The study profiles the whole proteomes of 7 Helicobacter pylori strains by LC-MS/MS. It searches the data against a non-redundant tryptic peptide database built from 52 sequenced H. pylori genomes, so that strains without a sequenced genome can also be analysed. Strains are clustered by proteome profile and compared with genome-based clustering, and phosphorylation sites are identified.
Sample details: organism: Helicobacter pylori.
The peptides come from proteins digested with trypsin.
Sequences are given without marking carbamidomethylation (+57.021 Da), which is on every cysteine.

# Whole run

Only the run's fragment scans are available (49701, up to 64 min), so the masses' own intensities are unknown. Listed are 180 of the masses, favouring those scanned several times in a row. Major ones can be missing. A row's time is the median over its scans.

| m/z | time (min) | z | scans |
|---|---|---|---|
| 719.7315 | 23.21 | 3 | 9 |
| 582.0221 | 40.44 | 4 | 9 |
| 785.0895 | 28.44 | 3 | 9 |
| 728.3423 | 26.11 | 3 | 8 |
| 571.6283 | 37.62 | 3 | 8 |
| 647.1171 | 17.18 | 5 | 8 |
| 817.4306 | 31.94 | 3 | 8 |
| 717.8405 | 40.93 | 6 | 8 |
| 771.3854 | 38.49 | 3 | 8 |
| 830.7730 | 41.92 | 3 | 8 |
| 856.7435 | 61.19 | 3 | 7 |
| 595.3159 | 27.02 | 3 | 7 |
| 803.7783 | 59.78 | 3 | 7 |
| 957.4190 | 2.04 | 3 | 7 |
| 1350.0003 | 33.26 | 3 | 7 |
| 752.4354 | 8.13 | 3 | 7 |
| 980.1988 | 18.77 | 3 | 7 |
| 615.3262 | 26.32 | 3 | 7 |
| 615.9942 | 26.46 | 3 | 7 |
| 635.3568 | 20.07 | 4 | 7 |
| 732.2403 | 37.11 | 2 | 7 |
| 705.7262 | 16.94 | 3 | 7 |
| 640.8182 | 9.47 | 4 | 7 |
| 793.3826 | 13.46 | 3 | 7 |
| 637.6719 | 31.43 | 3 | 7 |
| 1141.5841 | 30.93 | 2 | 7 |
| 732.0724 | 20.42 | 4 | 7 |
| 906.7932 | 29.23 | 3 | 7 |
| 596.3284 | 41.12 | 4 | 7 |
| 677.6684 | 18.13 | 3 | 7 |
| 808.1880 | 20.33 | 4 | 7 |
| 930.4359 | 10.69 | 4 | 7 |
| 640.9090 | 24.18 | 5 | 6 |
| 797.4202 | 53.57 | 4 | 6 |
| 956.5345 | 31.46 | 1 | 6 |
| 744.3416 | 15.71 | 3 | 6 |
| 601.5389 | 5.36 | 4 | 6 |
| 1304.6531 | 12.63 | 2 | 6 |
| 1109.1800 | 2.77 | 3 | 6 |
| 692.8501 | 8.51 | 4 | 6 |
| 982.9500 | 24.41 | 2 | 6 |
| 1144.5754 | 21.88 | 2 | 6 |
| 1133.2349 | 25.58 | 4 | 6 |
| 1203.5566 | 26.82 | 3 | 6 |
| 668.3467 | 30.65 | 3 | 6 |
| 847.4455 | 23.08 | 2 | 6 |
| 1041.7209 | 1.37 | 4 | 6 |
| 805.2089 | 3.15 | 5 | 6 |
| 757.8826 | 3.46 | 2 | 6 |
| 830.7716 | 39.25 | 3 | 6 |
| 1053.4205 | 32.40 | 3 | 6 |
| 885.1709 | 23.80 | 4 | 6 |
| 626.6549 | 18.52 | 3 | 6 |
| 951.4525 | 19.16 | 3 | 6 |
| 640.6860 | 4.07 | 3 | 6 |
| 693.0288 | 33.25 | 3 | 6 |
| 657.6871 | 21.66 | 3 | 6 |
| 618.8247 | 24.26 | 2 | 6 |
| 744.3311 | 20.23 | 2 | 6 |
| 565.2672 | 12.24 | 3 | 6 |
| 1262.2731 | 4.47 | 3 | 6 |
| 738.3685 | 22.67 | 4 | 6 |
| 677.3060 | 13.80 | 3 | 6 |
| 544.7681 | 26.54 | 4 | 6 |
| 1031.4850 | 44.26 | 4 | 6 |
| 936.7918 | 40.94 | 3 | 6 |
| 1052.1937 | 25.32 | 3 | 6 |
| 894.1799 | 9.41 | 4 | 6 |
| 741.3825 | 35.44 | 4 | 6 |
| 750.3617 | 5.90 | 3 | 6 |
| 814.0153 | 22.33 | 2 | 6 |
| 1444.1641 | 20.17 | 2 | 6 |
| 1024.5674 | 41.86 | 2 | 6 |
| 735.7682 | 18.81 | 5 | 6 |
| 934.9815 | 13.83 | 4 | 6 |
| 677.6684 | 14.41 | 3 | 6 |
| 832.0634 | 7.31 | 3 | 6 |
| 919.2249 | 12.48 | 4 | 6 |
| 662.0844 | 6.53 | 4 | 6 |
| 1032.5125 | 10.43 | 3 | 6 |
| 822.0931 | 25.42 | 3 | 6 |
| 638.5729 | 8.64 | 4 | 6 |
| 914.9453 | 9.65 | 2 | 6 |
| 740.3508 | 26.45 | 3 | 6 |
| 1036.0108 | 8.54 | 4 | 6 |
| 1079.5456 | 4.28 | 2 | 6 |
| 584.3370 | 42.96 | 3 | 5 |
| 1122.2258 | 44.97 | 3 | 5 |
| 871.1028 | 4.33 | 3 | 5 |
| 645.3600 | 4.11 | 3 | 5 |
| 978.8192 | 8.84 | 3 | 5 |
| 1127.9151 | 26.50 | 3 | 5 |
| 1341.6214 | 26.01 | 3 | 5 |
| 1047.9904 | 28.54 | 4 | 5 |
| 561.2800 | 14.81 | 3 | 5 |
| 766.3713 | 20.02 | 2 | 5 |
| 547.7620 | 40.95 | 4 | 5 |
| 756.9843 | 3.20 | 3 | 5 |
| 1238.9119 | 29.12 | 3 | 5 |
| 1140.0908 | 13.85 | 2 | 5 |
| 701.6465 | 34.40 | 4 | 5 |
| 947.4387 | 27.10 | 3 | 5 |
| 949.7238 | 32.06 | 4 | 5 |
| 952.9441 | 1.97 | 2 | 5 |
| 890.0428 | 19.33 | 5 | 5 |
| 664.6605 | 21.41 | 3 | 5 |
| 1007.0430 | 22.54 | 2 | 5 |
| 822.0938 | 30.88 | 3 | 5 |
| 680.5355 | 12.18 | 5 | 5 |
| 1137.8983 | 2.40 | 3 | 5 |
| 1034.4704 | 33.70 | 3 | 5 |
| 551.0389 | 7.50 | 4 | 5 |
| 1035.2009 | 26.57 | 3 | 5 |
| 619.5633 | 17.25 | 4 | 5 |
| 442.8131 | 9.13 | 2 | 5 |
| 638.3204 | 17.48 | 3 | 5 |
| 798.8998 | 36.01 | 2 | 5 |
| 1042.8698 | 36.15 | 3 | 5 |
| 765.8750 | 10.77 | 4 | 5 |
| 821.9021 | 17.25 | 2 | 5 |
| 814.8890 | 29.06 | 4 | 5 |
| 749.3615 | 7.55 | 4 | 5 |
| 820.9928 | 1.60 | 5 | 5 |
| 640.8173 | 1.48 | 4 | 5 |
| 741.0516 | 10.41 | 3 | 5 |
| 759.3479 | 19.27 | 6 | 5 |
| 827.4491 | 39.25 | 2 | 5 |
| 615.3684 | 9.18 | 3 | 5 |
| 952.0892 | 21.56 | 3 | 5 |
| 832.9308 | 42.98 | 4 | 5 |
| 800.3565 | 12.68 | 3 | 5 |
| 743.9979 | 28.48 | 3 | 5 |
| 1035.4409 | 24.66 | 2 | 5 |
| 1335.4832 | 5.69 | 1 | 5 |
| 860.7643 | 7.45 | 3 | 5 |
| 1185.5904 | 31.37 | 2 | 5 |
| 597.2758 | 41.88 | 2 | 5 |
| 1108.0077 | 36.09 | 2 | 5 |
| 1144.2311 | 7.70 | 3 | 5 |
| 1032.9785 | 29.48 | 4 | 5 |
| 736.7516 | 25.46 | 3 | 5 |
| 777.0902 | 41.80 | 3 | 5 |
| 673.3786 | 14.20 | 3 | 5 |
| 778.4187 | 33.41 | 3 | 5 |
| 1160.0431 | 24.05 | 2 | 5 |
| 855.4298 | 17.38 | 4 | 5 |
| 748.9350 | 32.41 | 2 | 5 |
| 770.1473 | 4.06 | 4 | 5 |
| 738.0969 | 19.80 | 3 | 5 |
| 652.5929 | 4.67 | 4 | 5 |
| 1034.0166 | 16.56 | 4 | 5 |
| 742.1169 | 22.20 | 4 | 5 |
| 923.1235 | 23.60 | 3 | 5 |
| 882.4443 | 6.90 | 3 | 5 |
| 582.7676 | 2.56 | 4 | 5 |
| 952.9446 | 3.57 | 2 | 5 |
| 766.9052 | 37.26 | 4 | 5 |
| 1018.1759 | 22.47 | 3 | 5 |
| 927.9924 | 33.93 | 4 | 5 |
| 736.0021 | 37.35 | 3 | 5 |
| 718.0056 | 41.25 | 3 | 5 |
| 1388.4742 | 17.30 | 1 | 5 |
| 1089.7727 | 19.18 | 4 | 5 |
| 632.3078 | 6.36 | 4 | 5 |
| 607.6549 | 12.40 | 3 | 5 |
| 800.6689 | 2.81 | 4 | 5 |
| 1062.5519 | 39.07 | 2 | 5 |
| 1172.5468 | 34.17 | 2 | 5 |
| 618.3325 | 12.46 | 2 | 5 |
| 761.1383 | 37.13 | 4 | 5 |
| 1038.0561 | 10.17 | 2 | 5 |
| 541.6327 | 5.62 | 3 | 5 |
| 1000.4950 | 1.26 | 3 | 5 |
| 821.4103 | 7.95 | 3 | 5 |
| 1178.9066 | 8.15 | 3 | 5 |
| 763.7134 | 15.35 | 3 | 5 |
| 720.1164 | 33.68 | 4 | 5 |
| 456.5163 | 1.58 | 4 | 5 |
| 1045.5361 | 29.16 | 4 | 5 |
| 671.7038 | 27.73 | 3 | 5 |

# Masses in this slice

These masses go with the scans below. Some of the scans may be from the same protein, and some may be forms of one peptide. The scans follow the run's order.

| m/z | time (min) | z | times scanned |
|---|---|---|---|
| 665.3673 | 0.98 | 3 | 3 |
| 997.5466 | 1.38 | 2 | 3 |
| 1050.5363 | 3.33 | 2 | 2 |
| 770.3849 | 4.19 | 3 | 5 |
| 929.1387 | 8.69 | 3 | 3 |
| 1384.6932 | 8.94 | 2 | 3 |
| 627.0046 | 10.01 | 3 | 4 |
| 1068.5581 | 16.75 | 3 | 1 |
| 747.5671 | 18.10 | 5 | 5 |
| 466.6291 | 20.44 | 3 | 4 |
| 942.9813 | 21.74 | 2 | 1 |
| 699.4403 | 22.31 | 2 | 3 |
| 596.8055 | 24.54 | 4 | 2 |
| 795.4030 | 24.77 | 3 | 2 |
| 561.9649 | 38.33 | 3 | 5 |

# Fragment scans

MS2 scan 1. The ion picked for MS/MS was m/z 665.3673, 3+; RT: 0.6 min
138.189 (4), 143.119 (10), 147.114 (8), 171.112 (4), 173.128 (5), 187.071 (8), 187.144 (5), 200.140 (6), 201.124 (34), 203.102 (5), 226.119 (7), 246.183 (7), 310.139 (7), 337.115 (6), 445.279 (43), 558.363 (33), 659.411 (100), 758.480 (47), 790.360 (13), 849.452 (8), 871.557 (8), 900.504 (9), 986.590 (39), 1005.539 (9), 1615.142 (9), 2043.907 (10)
Labelled peaks: y1+ +K at 147.114 | y2+ +V at 246.183 | y4+ +AQ at 445.279 | y5+ +L at 558.363 | y6+ +T at 659.411 | y7+ +V at 758.480 | y8+ +I at 871.557 | y9+ +D at 986.590 | b2+ +GI at 171.112 | a2+ at 143.119 | int VT-CO at 173.128 | int VT at 201.124
Likeliest peptide: GIYPTESFIDIVTLAQVK
Confidence: firm, 99%

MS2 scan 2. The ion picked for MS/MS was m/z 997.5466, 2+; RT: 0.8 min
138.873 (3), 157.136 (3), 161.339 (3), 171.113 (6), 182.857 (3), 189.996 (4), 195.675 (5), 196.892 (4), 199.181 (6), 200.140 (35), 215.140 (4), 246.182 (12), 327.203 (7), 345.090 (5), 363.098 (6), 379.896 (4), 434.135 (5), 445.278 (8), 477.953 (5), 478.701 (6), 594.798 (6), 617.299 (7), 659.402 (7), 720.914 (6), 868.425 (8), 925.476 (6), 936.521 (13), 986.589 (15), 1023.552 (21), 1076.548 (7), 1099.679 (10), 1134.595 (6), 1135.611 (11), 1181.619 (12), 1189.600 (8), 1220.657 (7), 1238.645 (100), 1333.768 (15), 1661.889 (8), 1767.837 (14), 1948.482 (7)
Same neutral mass as scan 1, in a different charge state and at about the same time. Shared peaks include that scan's b2+, y2+, y4+, y6+ and y9+.
Labelled peaks: y2+ +VK at 246.182 | y4+ +AQ at 445.278 | y6+ +TL at 659.402 | y9+ +DIV at 986.589 | y10+ +I at 1099.679 | y12+ +SF at 1333.768 | b2+ +GI at 171.113
Likeliest peptide: GIYPTESFIDIVTLAQVK
Confidence: good, 90%

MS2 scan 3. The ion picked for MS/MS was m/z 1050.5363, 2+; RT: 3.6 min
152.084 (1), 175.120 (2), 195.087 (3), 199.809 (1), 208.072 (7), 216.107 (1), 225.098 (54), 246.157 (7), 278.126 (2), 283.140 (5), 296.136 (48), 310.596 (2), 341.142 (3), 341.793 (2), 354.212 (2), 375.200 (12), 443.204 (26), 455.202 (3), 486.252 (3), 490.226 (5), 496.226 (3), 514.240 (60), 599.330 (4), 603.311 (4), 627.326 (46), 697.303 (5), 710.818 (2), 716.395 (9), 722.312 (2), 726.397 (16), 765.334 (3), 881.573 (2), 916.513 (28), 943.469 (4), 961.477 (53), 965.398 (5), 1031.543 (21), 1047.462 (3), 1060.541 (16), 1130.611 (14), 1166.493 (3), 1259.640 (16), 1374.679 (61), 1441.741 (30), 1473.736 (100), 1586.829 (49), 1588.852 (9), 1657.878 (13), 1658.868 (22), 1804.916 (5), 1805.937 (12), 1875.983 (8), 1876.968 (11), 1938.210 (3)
Labelled peaks: y1+ +R at 175.120 | y2+ +A at 246.157 | y3+ +E at 375.200 | y4+ +D at 490.226 | y5+ +I at 603.311 | y6+ +L at 716.395 | y8+ +SI at 916.513 | y9+ +D at 1031.543 | y10+ +V at 1130.611 | y11+ +E at 1259.640 | y12+ +D at 1374.679 | y13+ +V at 1473.736 | y14+ +I at 1586.829 | y15+ +A at 1657.878 | y16+ +F at 1804.916 | y17+ +A at 1875.983 | b2+ +SH at 225.098 | b3+ +A at 296.136 | b4+ +F at 443.204 | b5+ +A at 514.240 | b6+ +I at 627.326 | b7+ +V at 726.397 | b3-H2O+ at 278.126 | b5-H2O+ at 496.226 | a6+ at 599.330 | y15+ M+1 at 1658.868
Likeliest peptide: SHAFAIVDEVDSILIDEAR
Confidence: firm, 99%

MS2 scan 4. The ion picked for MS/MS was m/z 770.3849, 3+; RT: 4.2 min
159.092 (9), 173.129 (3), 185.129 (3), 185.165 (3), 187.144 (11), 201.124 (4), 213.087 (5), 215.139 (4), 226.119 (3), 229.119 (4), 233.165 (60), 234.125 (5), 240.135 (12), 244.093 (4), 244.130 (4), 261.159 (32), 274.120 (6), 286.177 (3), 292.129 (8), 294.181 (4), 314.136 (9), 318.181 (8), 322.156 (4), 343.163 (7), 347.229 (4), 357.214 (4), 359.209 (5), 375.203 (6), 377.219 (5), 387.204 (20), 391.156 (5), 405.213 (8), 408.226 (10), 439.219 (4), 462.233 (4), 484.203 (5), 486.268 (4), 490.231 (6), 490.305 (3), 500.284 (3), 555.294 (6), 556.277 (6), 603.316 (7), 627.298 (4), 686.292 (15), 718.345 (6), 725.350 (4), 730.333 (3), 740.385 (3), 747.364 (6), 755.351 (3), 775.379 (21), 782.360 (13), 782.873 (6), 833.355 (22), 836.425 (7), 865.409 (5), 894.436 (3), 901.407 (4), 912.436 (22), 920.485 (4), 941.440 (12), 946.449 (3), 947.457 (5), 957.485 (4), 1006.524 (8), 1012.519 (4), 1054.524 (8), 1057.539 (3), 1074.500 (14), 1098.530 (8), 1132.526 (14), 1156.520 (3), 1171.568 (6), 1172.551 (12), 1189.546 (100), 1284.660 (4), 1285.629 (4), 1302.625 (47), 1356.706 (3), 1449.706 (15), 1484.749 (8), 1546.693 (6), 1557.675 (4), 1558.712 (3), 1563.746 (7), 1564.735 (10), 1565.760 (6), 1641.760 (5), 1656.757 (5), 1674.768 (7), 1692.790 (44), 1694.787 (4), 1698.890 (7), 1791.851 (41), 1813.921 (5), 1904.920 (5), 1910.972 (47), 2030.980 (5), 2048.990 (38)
Labelled peaks: y3+ +FNK at 408.226 | y4+ +F at 555.294 | y5+ +Y at 718.345 | y6+ +G at 775.379 | y7+ +H at 912.436 | y9+ +GY at 1132.526 | y10+ +G at 1189.546 | y11+ +I at 1302.625 | y12+ +F at 1449.706 | y12++ at 725.350 | y13+ +N at 1563.746 | y13++ at 782.360 | y14+ +E at 1692.790 | y15+ +V at 1791.851 | y16+ +I at 1904.920 | y19++ +FGS at 1098.530 | b2+ +IF at 261.159 | b3+ +G at 318.181 | b4+ +S at 405.213 | b18+ at 2048.990 | y2-NH3+ at 244.130 | y13-NH3+ at 1546.693 | y14-H2O+ at 1674.768 | b4-H2O+ at 387.204 | b5-H2O+ at 500.284 | b18-H2O+ at 2030.980 | a2+ at 233.165 | a4+ at 377.219 | int SI-CO at 173.129 | int SI at 201.124 | int VE at 229.119 | int EN at 244.093 | int FGS-H2O at 274.120 | int FGS at 292.129 | int VEN at 343.163 | int GSIV at 357.214 | int NFI at 375.203 | int VENF at 490.231
Likeliest peptide: IFGSIVENFIGGYHGYFFNK
Confidence: firm, 99%

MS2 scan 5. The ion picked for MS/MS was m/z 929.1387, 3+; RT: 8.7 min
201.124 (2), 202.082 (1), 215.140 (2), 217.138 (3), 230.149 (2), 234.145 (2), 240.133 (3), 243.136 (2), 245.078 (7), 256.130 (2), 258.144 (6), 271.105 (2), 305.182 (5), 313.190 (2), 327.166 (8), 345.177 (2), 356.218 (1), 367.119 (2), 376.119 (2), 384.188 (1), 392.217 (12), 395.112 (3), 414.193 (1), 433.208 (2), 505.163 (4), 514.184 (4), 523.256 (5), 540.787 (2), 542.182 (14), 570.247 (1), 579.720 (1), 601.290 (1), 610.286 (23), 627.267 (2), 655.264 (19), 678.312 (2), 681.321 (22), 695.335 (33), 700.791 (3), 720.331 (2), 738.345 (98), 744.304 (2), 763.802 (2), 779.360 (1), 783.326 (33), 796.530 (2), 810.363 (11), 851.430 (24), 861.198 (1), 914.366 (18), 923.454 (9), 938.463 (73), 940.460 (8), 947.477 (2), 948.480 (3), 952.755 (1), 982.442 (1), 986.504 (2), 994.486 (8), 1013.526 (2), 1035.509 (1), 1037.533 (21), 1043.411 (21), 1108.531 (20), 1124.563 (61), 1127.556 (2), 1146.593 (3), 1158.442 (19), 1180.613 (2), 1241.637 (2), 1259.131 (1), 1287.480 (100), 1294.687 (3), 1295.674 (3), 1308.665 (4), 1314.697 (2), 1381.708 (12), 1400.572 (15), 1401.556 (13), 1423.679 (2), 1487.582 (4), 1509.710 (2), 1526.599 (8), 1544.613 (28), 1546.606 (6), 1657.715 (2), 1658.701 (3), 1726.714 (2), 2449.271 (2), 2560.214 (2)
Labelled peaks: y2+ +SK at 234.145 | y6+ at 695.335 | y7+ +D at 810.363 | y8+ +L at 923.454 | y9+ +A at 994.486 | y10+ +N at 1108.531 | y12+ +SL at 1308.665 | y14+ +SN at 1509.710 | y6-NH3+ at 678.312
Likeliest peptide: M(ox)LSSLSSQIAQISNSLNALDPNSYSK as its M+1 isotope
Confidence: fair, 70%
Competing matches: M(ox)LSSLSSQ(deam)IAQISNSLNALDPNSYSK, speculative, 10%; something else, speculative, 20%
Either deamidation, or the instrument picked a heavier isotope.

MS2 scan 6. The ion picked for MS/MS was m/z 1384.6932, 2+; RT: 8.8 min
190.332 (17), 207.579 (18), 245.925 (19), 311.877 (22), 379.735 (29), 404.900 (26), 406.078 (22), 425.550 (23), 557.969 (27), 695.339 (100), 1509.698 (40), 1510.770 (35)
Labelled peaks: y6+ at 695.339 | y14+ at 1509.698
Likeliest peptide: MLSSLSSQIAQISNSLNALDPNSYSK
Confidence: tentative, 60%
Competing matches: something else, tentative, 40%

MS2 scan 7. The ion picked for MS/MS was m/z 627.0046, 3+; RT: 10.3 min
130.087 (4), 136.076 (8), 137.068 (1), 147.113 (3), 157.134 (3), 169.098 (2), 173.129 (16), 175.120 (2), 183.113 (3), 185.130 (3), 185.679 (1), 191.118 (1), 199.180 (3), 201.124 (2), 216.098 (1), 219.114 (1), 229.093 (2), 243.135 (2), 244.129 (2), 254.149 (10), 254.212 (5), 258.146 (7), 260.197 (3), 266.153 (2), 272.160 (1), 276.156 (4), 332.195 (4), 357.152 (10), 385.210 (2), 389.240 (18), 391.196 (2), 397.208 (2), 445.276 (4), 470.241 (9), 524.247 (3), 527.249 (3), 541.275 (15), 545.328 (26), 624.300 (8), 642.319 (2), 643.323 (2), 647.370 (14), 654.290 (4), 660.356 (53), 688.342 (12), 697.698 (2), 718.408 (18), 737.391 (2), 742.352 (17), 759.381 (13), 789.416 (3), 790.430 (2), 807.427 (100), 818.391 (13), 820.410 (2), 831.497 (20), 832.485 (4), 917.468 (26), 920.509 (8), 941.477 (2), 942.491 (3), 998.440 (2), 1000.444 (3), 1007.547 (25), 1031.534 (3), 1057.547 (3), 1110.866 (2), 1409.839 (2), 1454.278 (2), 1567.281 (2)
Labelled peaks: y1+ +K at 147.113 | y2+ +E at 276.156 | y3+ +L at 389.240 | y5+ +GV at 545.328 | y6+ +N(deam) at 660.356 | y7+ +F at 807.427 | y8+ +L at 920.509 | y9+ +S at 1007.547 | b2+ +NN at 229.093 | b3+ +Q at 357.152 | b4+ +L at 470.241 | b5+ +A at 541.275 | b6+ +F at 688.342 | b7+ +A at 759.381 | y1-NH3+ at 130.087 | y2-H2O+ at 258.146 | y7-H2O+ at 789.416 | b5-NH3+ at 524.247 | b7-NH3+ at 742.352 | b9-H2O+ at 941.477 | int LA-CO at 157.134 | int LS-CO at 173.129 | int LS-H2O at 183.113 | int LA at 185.130 | int AF-CO at 191.118 | int LS at 201.124 | int AF at 219.114 | int LE at 243.135 | int ALS-H2O at 254.149 | int ALS at 272.160 | int LAF at 332.195 | int N(deam)GVL at 385.210
Likeliest peptide: NNQLAFALSLFN(deam)GVLEK
Confidence: firm, 99%

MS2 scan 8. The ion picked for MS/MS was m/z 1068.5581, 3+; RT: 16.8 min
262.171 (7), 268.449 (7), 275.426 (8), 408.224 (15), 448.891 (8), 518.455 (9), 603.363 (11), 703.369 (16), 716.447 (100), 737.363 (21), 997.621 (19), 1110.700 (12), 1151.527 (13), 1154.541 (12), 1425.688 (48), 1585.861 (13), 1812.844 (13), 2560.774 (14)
Labelled peaks: y3+ +NFK at 408.224 | y6+ +NNT at 737.363 | y10+ at 1151.527 | b5+ at 603.363 | b6+ +L at 716.447 | b9+ +PIA at 997.621 | b10+ +L at 1110.700
Likeliest peptide: RGYIILPIALEESEIQNLDEAVNNTNFK
Confidence: good, 90%

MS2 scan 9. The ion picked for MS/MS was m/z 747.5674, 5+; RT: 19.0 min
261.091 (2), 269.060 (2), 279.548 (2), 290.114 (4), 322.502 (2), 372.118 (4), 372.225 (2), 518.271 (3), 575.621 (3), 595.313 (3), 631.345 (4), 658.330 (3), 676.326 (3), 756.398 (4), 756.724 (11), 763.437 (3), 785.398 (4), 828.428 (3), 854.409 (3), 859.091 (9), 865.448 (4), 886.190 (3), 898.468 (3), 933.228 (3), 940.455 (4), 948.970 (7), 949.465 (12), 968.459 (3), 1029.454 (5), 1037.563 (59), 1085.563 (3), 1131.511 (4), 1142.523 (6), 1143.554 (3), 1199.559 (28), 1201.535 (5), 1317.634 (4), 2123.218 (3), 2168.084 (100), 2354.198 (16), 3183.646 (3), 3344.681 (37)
Labelled peaks: y8+ at 1037.563 | y14+++ at 575.621 | y16++ +TA at 948.970 | y19+ +GTI at 2168.084 | y21+ +SV at 2354.198 | y21+++ at 785.398 | y29+ at 3344.681 | b2+ +EM at 261.091 | y14-NH3++ at 854.409 | y16-NH3++ at 940.455 | b8-H2O+ at 1029.454 | b10-H2O+ at 1199.559 | y16++ M+1 at 949.465
Likeliest peptide: EMEPLYHFLGYSVGTITASVRDDDERLEIYSK
Confidence: good, 90%

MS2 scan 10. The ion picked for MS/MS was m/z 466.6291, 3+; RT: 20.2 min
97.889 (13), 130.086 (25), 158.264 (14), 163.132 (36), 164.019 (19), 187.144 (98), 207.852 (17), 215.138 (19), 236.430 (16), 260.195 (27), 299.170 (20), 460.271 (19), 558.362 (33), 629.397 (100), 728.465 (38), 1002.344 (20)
Labelled peaks: y2+ +LK at 260.195 | y5+ +LNA at 558.362 | y6+ +A at 629.397 | y7+ +V at 728.465 | b2+ +TL at 215.138 | y1-NH3+ at 130.086 | a2+ at 187.144 | int ALN at 299.170
Likeliest peptide: TLVATLAVALNALK
Confidence: good, 90%

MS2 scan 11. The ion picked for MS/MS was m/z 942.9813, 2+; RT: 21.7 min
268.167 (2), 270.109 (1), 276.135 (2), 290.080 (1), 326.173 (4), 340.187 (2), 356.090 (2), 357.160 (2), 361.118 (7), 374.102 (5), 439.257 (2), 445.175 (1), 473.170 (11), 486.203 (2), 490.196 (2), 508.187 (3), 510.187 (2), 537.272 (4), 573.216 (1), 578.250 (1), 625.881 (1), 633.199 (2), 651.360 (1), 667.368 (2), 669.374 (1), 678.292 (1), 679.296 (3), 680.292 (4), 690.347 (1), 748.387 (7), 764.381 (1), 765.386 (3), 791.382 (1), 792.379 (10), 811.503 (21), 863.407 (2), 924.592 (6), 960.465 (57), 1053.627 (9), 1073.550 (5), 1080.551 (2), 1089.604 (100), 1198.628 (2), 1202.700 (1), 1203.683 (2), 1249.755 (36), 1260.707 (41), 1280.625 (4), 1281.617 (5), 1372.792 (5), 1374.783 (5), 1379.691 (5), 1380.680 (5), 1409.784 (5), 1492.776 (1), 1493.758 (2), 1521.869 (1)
Labelled peaks: y7+ at 811.503 | y8+ +I at 924.592 | y9+ +E at 1053.627 | y11+ +PV at 1249.755 | y12+ +C at 1409.784
Likeliest peptide: CSEVCPVEIPLAELIR
Confidence: good, 90%

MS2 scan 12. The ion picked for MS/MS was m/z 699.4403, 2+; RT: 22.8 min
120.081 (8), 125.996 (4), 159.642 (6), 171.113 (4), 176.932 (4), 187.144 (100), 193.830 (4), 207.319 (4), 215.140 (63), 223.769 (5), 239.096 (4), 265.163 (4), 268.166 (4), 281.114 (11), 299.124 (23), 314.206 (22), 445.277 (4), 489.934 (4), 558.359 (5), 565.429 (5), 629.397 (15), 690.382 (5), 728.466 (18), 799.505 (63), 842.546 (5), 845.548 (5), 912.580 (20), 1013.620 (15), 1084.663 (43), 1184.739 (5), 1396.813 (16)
Same neutral mass as scan 10, at another charge, but 3 min later. Recurring here: that scan's b2+, y5+, y6+ and y7+.
Labelled peaks: y4+ at 445.277 | y5+ +L at 558.359 | y6+ +A at 629.397 | y7+ +V at 728.466 | y8+ +A at 799.505 | y9+ +L at 912.580 | y10+ +T at 1013.620 | y11+ +A at 1084.663 | b2+ +TL at 215.140 | b3+ +V at 314.206 | a2+ at 187.144 | int VA at 171.113
Likeliest peptide: TLVATLAVALNALK
Confidence: firm, 99%

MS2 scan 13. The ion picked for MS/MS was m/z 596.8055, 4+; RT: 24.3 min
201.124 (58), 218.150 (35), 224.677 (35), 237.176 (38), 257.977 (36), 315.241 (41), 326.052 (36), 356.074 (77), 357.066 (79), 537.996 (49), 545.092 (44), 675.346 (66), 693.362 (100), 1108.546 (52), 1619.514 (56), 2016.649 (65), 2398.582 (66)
Labelled peaks: y2+ +AK at 218.150 | y6+ at 693.362 | b2+ +LS at 201.124 | b10+ at 1108.546 | y6-H2O+ at 675.346
Likeliest peptide: LSVGIEHEQDLLEDLEQAFAK
Confidence: tentative, 60%
Competing matches: something else, tentative, 40%

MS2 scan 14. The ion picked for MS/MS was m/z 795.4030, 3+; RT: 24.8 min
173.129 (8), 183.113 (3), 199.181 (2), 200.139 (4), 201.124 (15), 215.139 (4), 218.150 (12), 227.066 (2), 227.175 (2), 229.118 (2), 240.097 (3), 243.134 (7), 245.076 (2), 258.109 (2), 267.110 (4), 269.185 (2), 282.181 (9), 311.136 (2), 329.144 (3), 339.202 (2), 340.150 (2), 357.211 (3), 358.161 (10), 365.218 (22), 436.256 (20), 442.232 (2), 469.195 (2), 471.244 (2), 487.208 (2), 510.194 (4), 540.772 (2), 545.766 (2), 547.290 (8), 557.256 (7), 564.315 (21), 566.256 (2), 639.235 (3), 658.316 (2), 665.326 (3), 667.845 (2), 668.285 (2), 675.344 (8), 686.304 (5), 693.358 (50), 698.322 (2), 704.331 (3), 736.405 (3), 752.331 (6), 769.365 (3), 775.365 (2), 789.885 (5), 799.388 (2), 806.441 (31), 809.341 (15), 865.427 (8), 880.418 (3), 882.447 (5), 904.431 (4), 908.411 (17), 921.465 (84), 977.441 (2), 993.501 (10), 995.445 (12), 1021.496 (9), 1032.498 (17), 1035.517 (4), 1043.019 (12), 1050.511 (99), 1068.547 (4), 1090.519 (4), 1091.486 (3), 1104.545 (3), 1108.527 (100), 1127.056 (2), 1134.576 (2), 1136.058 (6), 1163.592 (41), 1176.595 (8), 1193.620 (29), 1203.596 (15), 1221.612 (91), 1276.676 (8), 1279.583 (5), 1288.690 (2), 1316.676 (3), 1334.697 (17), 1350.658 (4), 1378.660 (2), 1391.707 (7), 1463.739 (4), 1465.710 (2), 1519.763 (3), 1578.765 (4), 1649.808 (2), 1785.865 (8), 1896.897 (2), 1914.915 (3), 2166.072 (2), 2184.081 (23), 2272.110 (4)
Labelled peaks: y2+ +AK at 218.150 | y3+ +F at 365.218 | y3++ at 183.113 | y4+ +A at 436.256 | y5+ +Q at 564.315 | y6+ +E at 693.358 | y7+ +L at 806.441 | y8+ +D at 921.465 | y9+ +E at 1050.511 | y10+ +L at 1163.592 | y11+ +L at 1276.676 | y12+ +D at 1391.707 | y13+ +Q at 1519.763 | y15+ +HE at 1785.865 | y16+ +E at 1914.915 | y18++ +GI at 1043.019 | y19+ +V at 2184.081 | y20++ +S at 1136.058 | b2+ +LS at 201.124 | b4+ +VG at 357.211 | b7+ +IEH at 736.405 | b9+ +EQ at 993.501 | b10+ +D at 1108.527 | b11+ +L at 1221.612 | b12+ +L at 1334.697 | b12++ at 667.845 | b13+ +E at 1463.739 | b14+ +D at 1578.765 | b14++ at 789.885 | y2-H2O+ at 200.139 | y5-NH3+ at 547.290 | y6-H2O+ at 675.344 | y9-H2O+ at 1032.498 | y16-H2O+ at 1896.897 | y19-H2O+ at 2166.072 | y20-H2O++ at 1127.056 | b3-H2O+ at 282.181 | b4-H2O+ at 339.202 | b10-H2O+ at 1090.519 | b10-H2O++ at 545.766 | b11-H2O+ at 1203.596 | b12-H2O+ at 1316.676 | a2+ at 173.129 | a11+ at 1193.620 | int LL-CO at 199.181 | int IE-CO at 215.139 | int ED-H2O at 227.066 | int LL at 227.175 | int DL at 229.118 | int EQ-H2O at 240.097 | int IE at 243.134 | int ED at 245.076 | int EQ at 258.109 | int EH at 267.110 | int EQA-H2O at 311.136 | int EQA at 329.144 | int LED-H2O at 340.150 | int LED at 358.161 | int LEQA at 442.232 | int DLLE at 471.244 | int HEQD at 510.194
Likeliest peptide: LSVGIEHEQDLLEDLEQAFAK
Confidence: firm, 99%

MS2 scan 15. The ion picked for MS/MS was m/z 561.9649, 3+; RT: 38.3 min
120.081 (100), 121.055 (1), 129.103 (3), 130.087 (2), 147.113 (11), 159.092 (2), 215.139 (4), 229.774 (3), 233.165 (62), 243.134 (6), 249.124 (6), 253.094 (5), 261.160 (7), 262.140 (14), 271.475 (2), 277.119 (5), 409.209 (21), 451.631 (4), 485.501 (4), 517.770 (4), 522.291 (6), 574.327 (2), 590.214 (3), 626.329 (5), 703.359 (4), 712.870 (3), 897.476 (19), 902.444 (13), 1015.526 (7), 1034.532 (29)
Labelled peaks: y1+ +K at 147.113 | y2+ +D at 262.140 | y3+ +F at 409.209 | y4+ +I at 522.291 | y7+ +DFL at 897.476 | y8+ +H at 1034.532 | y8++ at 517.770 | b2+ +FL at 261.160 | b7+ at 902.444 | y1-H2O+ at 129.103 | y1-NH3+ at 130.087 | y11-H2O++ at 703.359 | a2+ at 233.165 | int LE-CO at 215.139 | int LE at 243.134 | int EF-CO at 249.124 | int HD at 253.094 | int EF at 277.119 | immonium F at 120.081
Likeliest peptide: FLEFIHDFLIFDK
Confidence: firm, 99%

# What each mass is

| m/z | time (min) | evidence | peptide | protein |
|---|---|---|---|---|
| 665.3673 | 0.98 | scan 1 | GIYPTESFIDIVTLAQVK | Membrane protein (A0A1A9HFP0) |
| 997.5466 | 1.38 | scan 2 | GIYPTESFIDIVTLAQVK | Membrane protein (A0A1A9HFP0) |
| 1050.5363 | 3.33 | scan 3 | SHAFAIVDEVDSILIDEAR | secA |
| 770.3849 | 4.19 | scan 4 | IFGSIVENFIGGYHGYFFNK | Membrane protein (A0A1A9HFP0) |
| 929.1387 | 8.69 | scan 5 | M(ox)LSSLSSQIAQISNSLNALDPNSYSK as its M+1 isotope (uncertain) | hopJ |
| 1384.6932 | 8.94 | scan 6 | MLSSLSSQIAQISNSLNALDPNSYSK (uncertain) | hopJ, if the peptide is right |
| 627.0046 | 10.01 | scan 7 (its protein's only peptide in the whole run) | NNQLAFALSLFN(deam)GVLEK | nusB (rests on one peptide) |
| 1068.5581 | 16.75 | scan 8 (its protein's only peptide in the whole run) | RGYIILPIALEESEIQNLDEAVNNTNFK | Type ISP R-M system (V6CKU8) (rests on one peptide) |
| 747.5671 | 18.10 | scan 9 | EMEPLYHFLGYSVGTITASVRDDDERLEIYSK | secA |
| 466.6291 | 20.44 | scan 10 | TLVATLAVALNALK | secA |
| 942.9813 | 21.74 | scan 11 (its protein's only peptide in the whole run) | CSEVCPVEIPLAELIR | a variant or close relative of Iron-sulfur cluster-binding protein (A0A7K1P1Y3) (rests on one peptide) |
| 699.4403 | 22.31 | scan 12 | TLVATLAVALNALK | secA |
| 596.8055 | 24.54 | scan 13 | LSVGIEHEQDLLEDLEQAFAK (uncertain) | Cystathionine gamma-synthase (A0AB73RRE6), if the peptide is right |
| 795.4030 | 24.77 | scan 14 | LSVGIEHEQDLLEDLEQAFAK | Cystathionine gamma-synthase (A0AB73RRE6) |
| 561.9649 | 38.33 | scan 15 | FLEFIHDFLIFDK | Type I restriction enzyme endonuclease subunit (A0A496JFZ8) |

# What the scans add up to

- Scans 1, 2 and 4: 2 peptides of Membrane protein (AA977_04330, A0A1A9HFP0). These scans cover residues 51-68 and 108-127 of its 514 residues.
- Scans 3, 9, 10 and 12: 3 peptides of Protein translocase subunit SecA (secA, O25475). These scans cover residues 115-128, 148-179 and 209-227 of its 865 residues.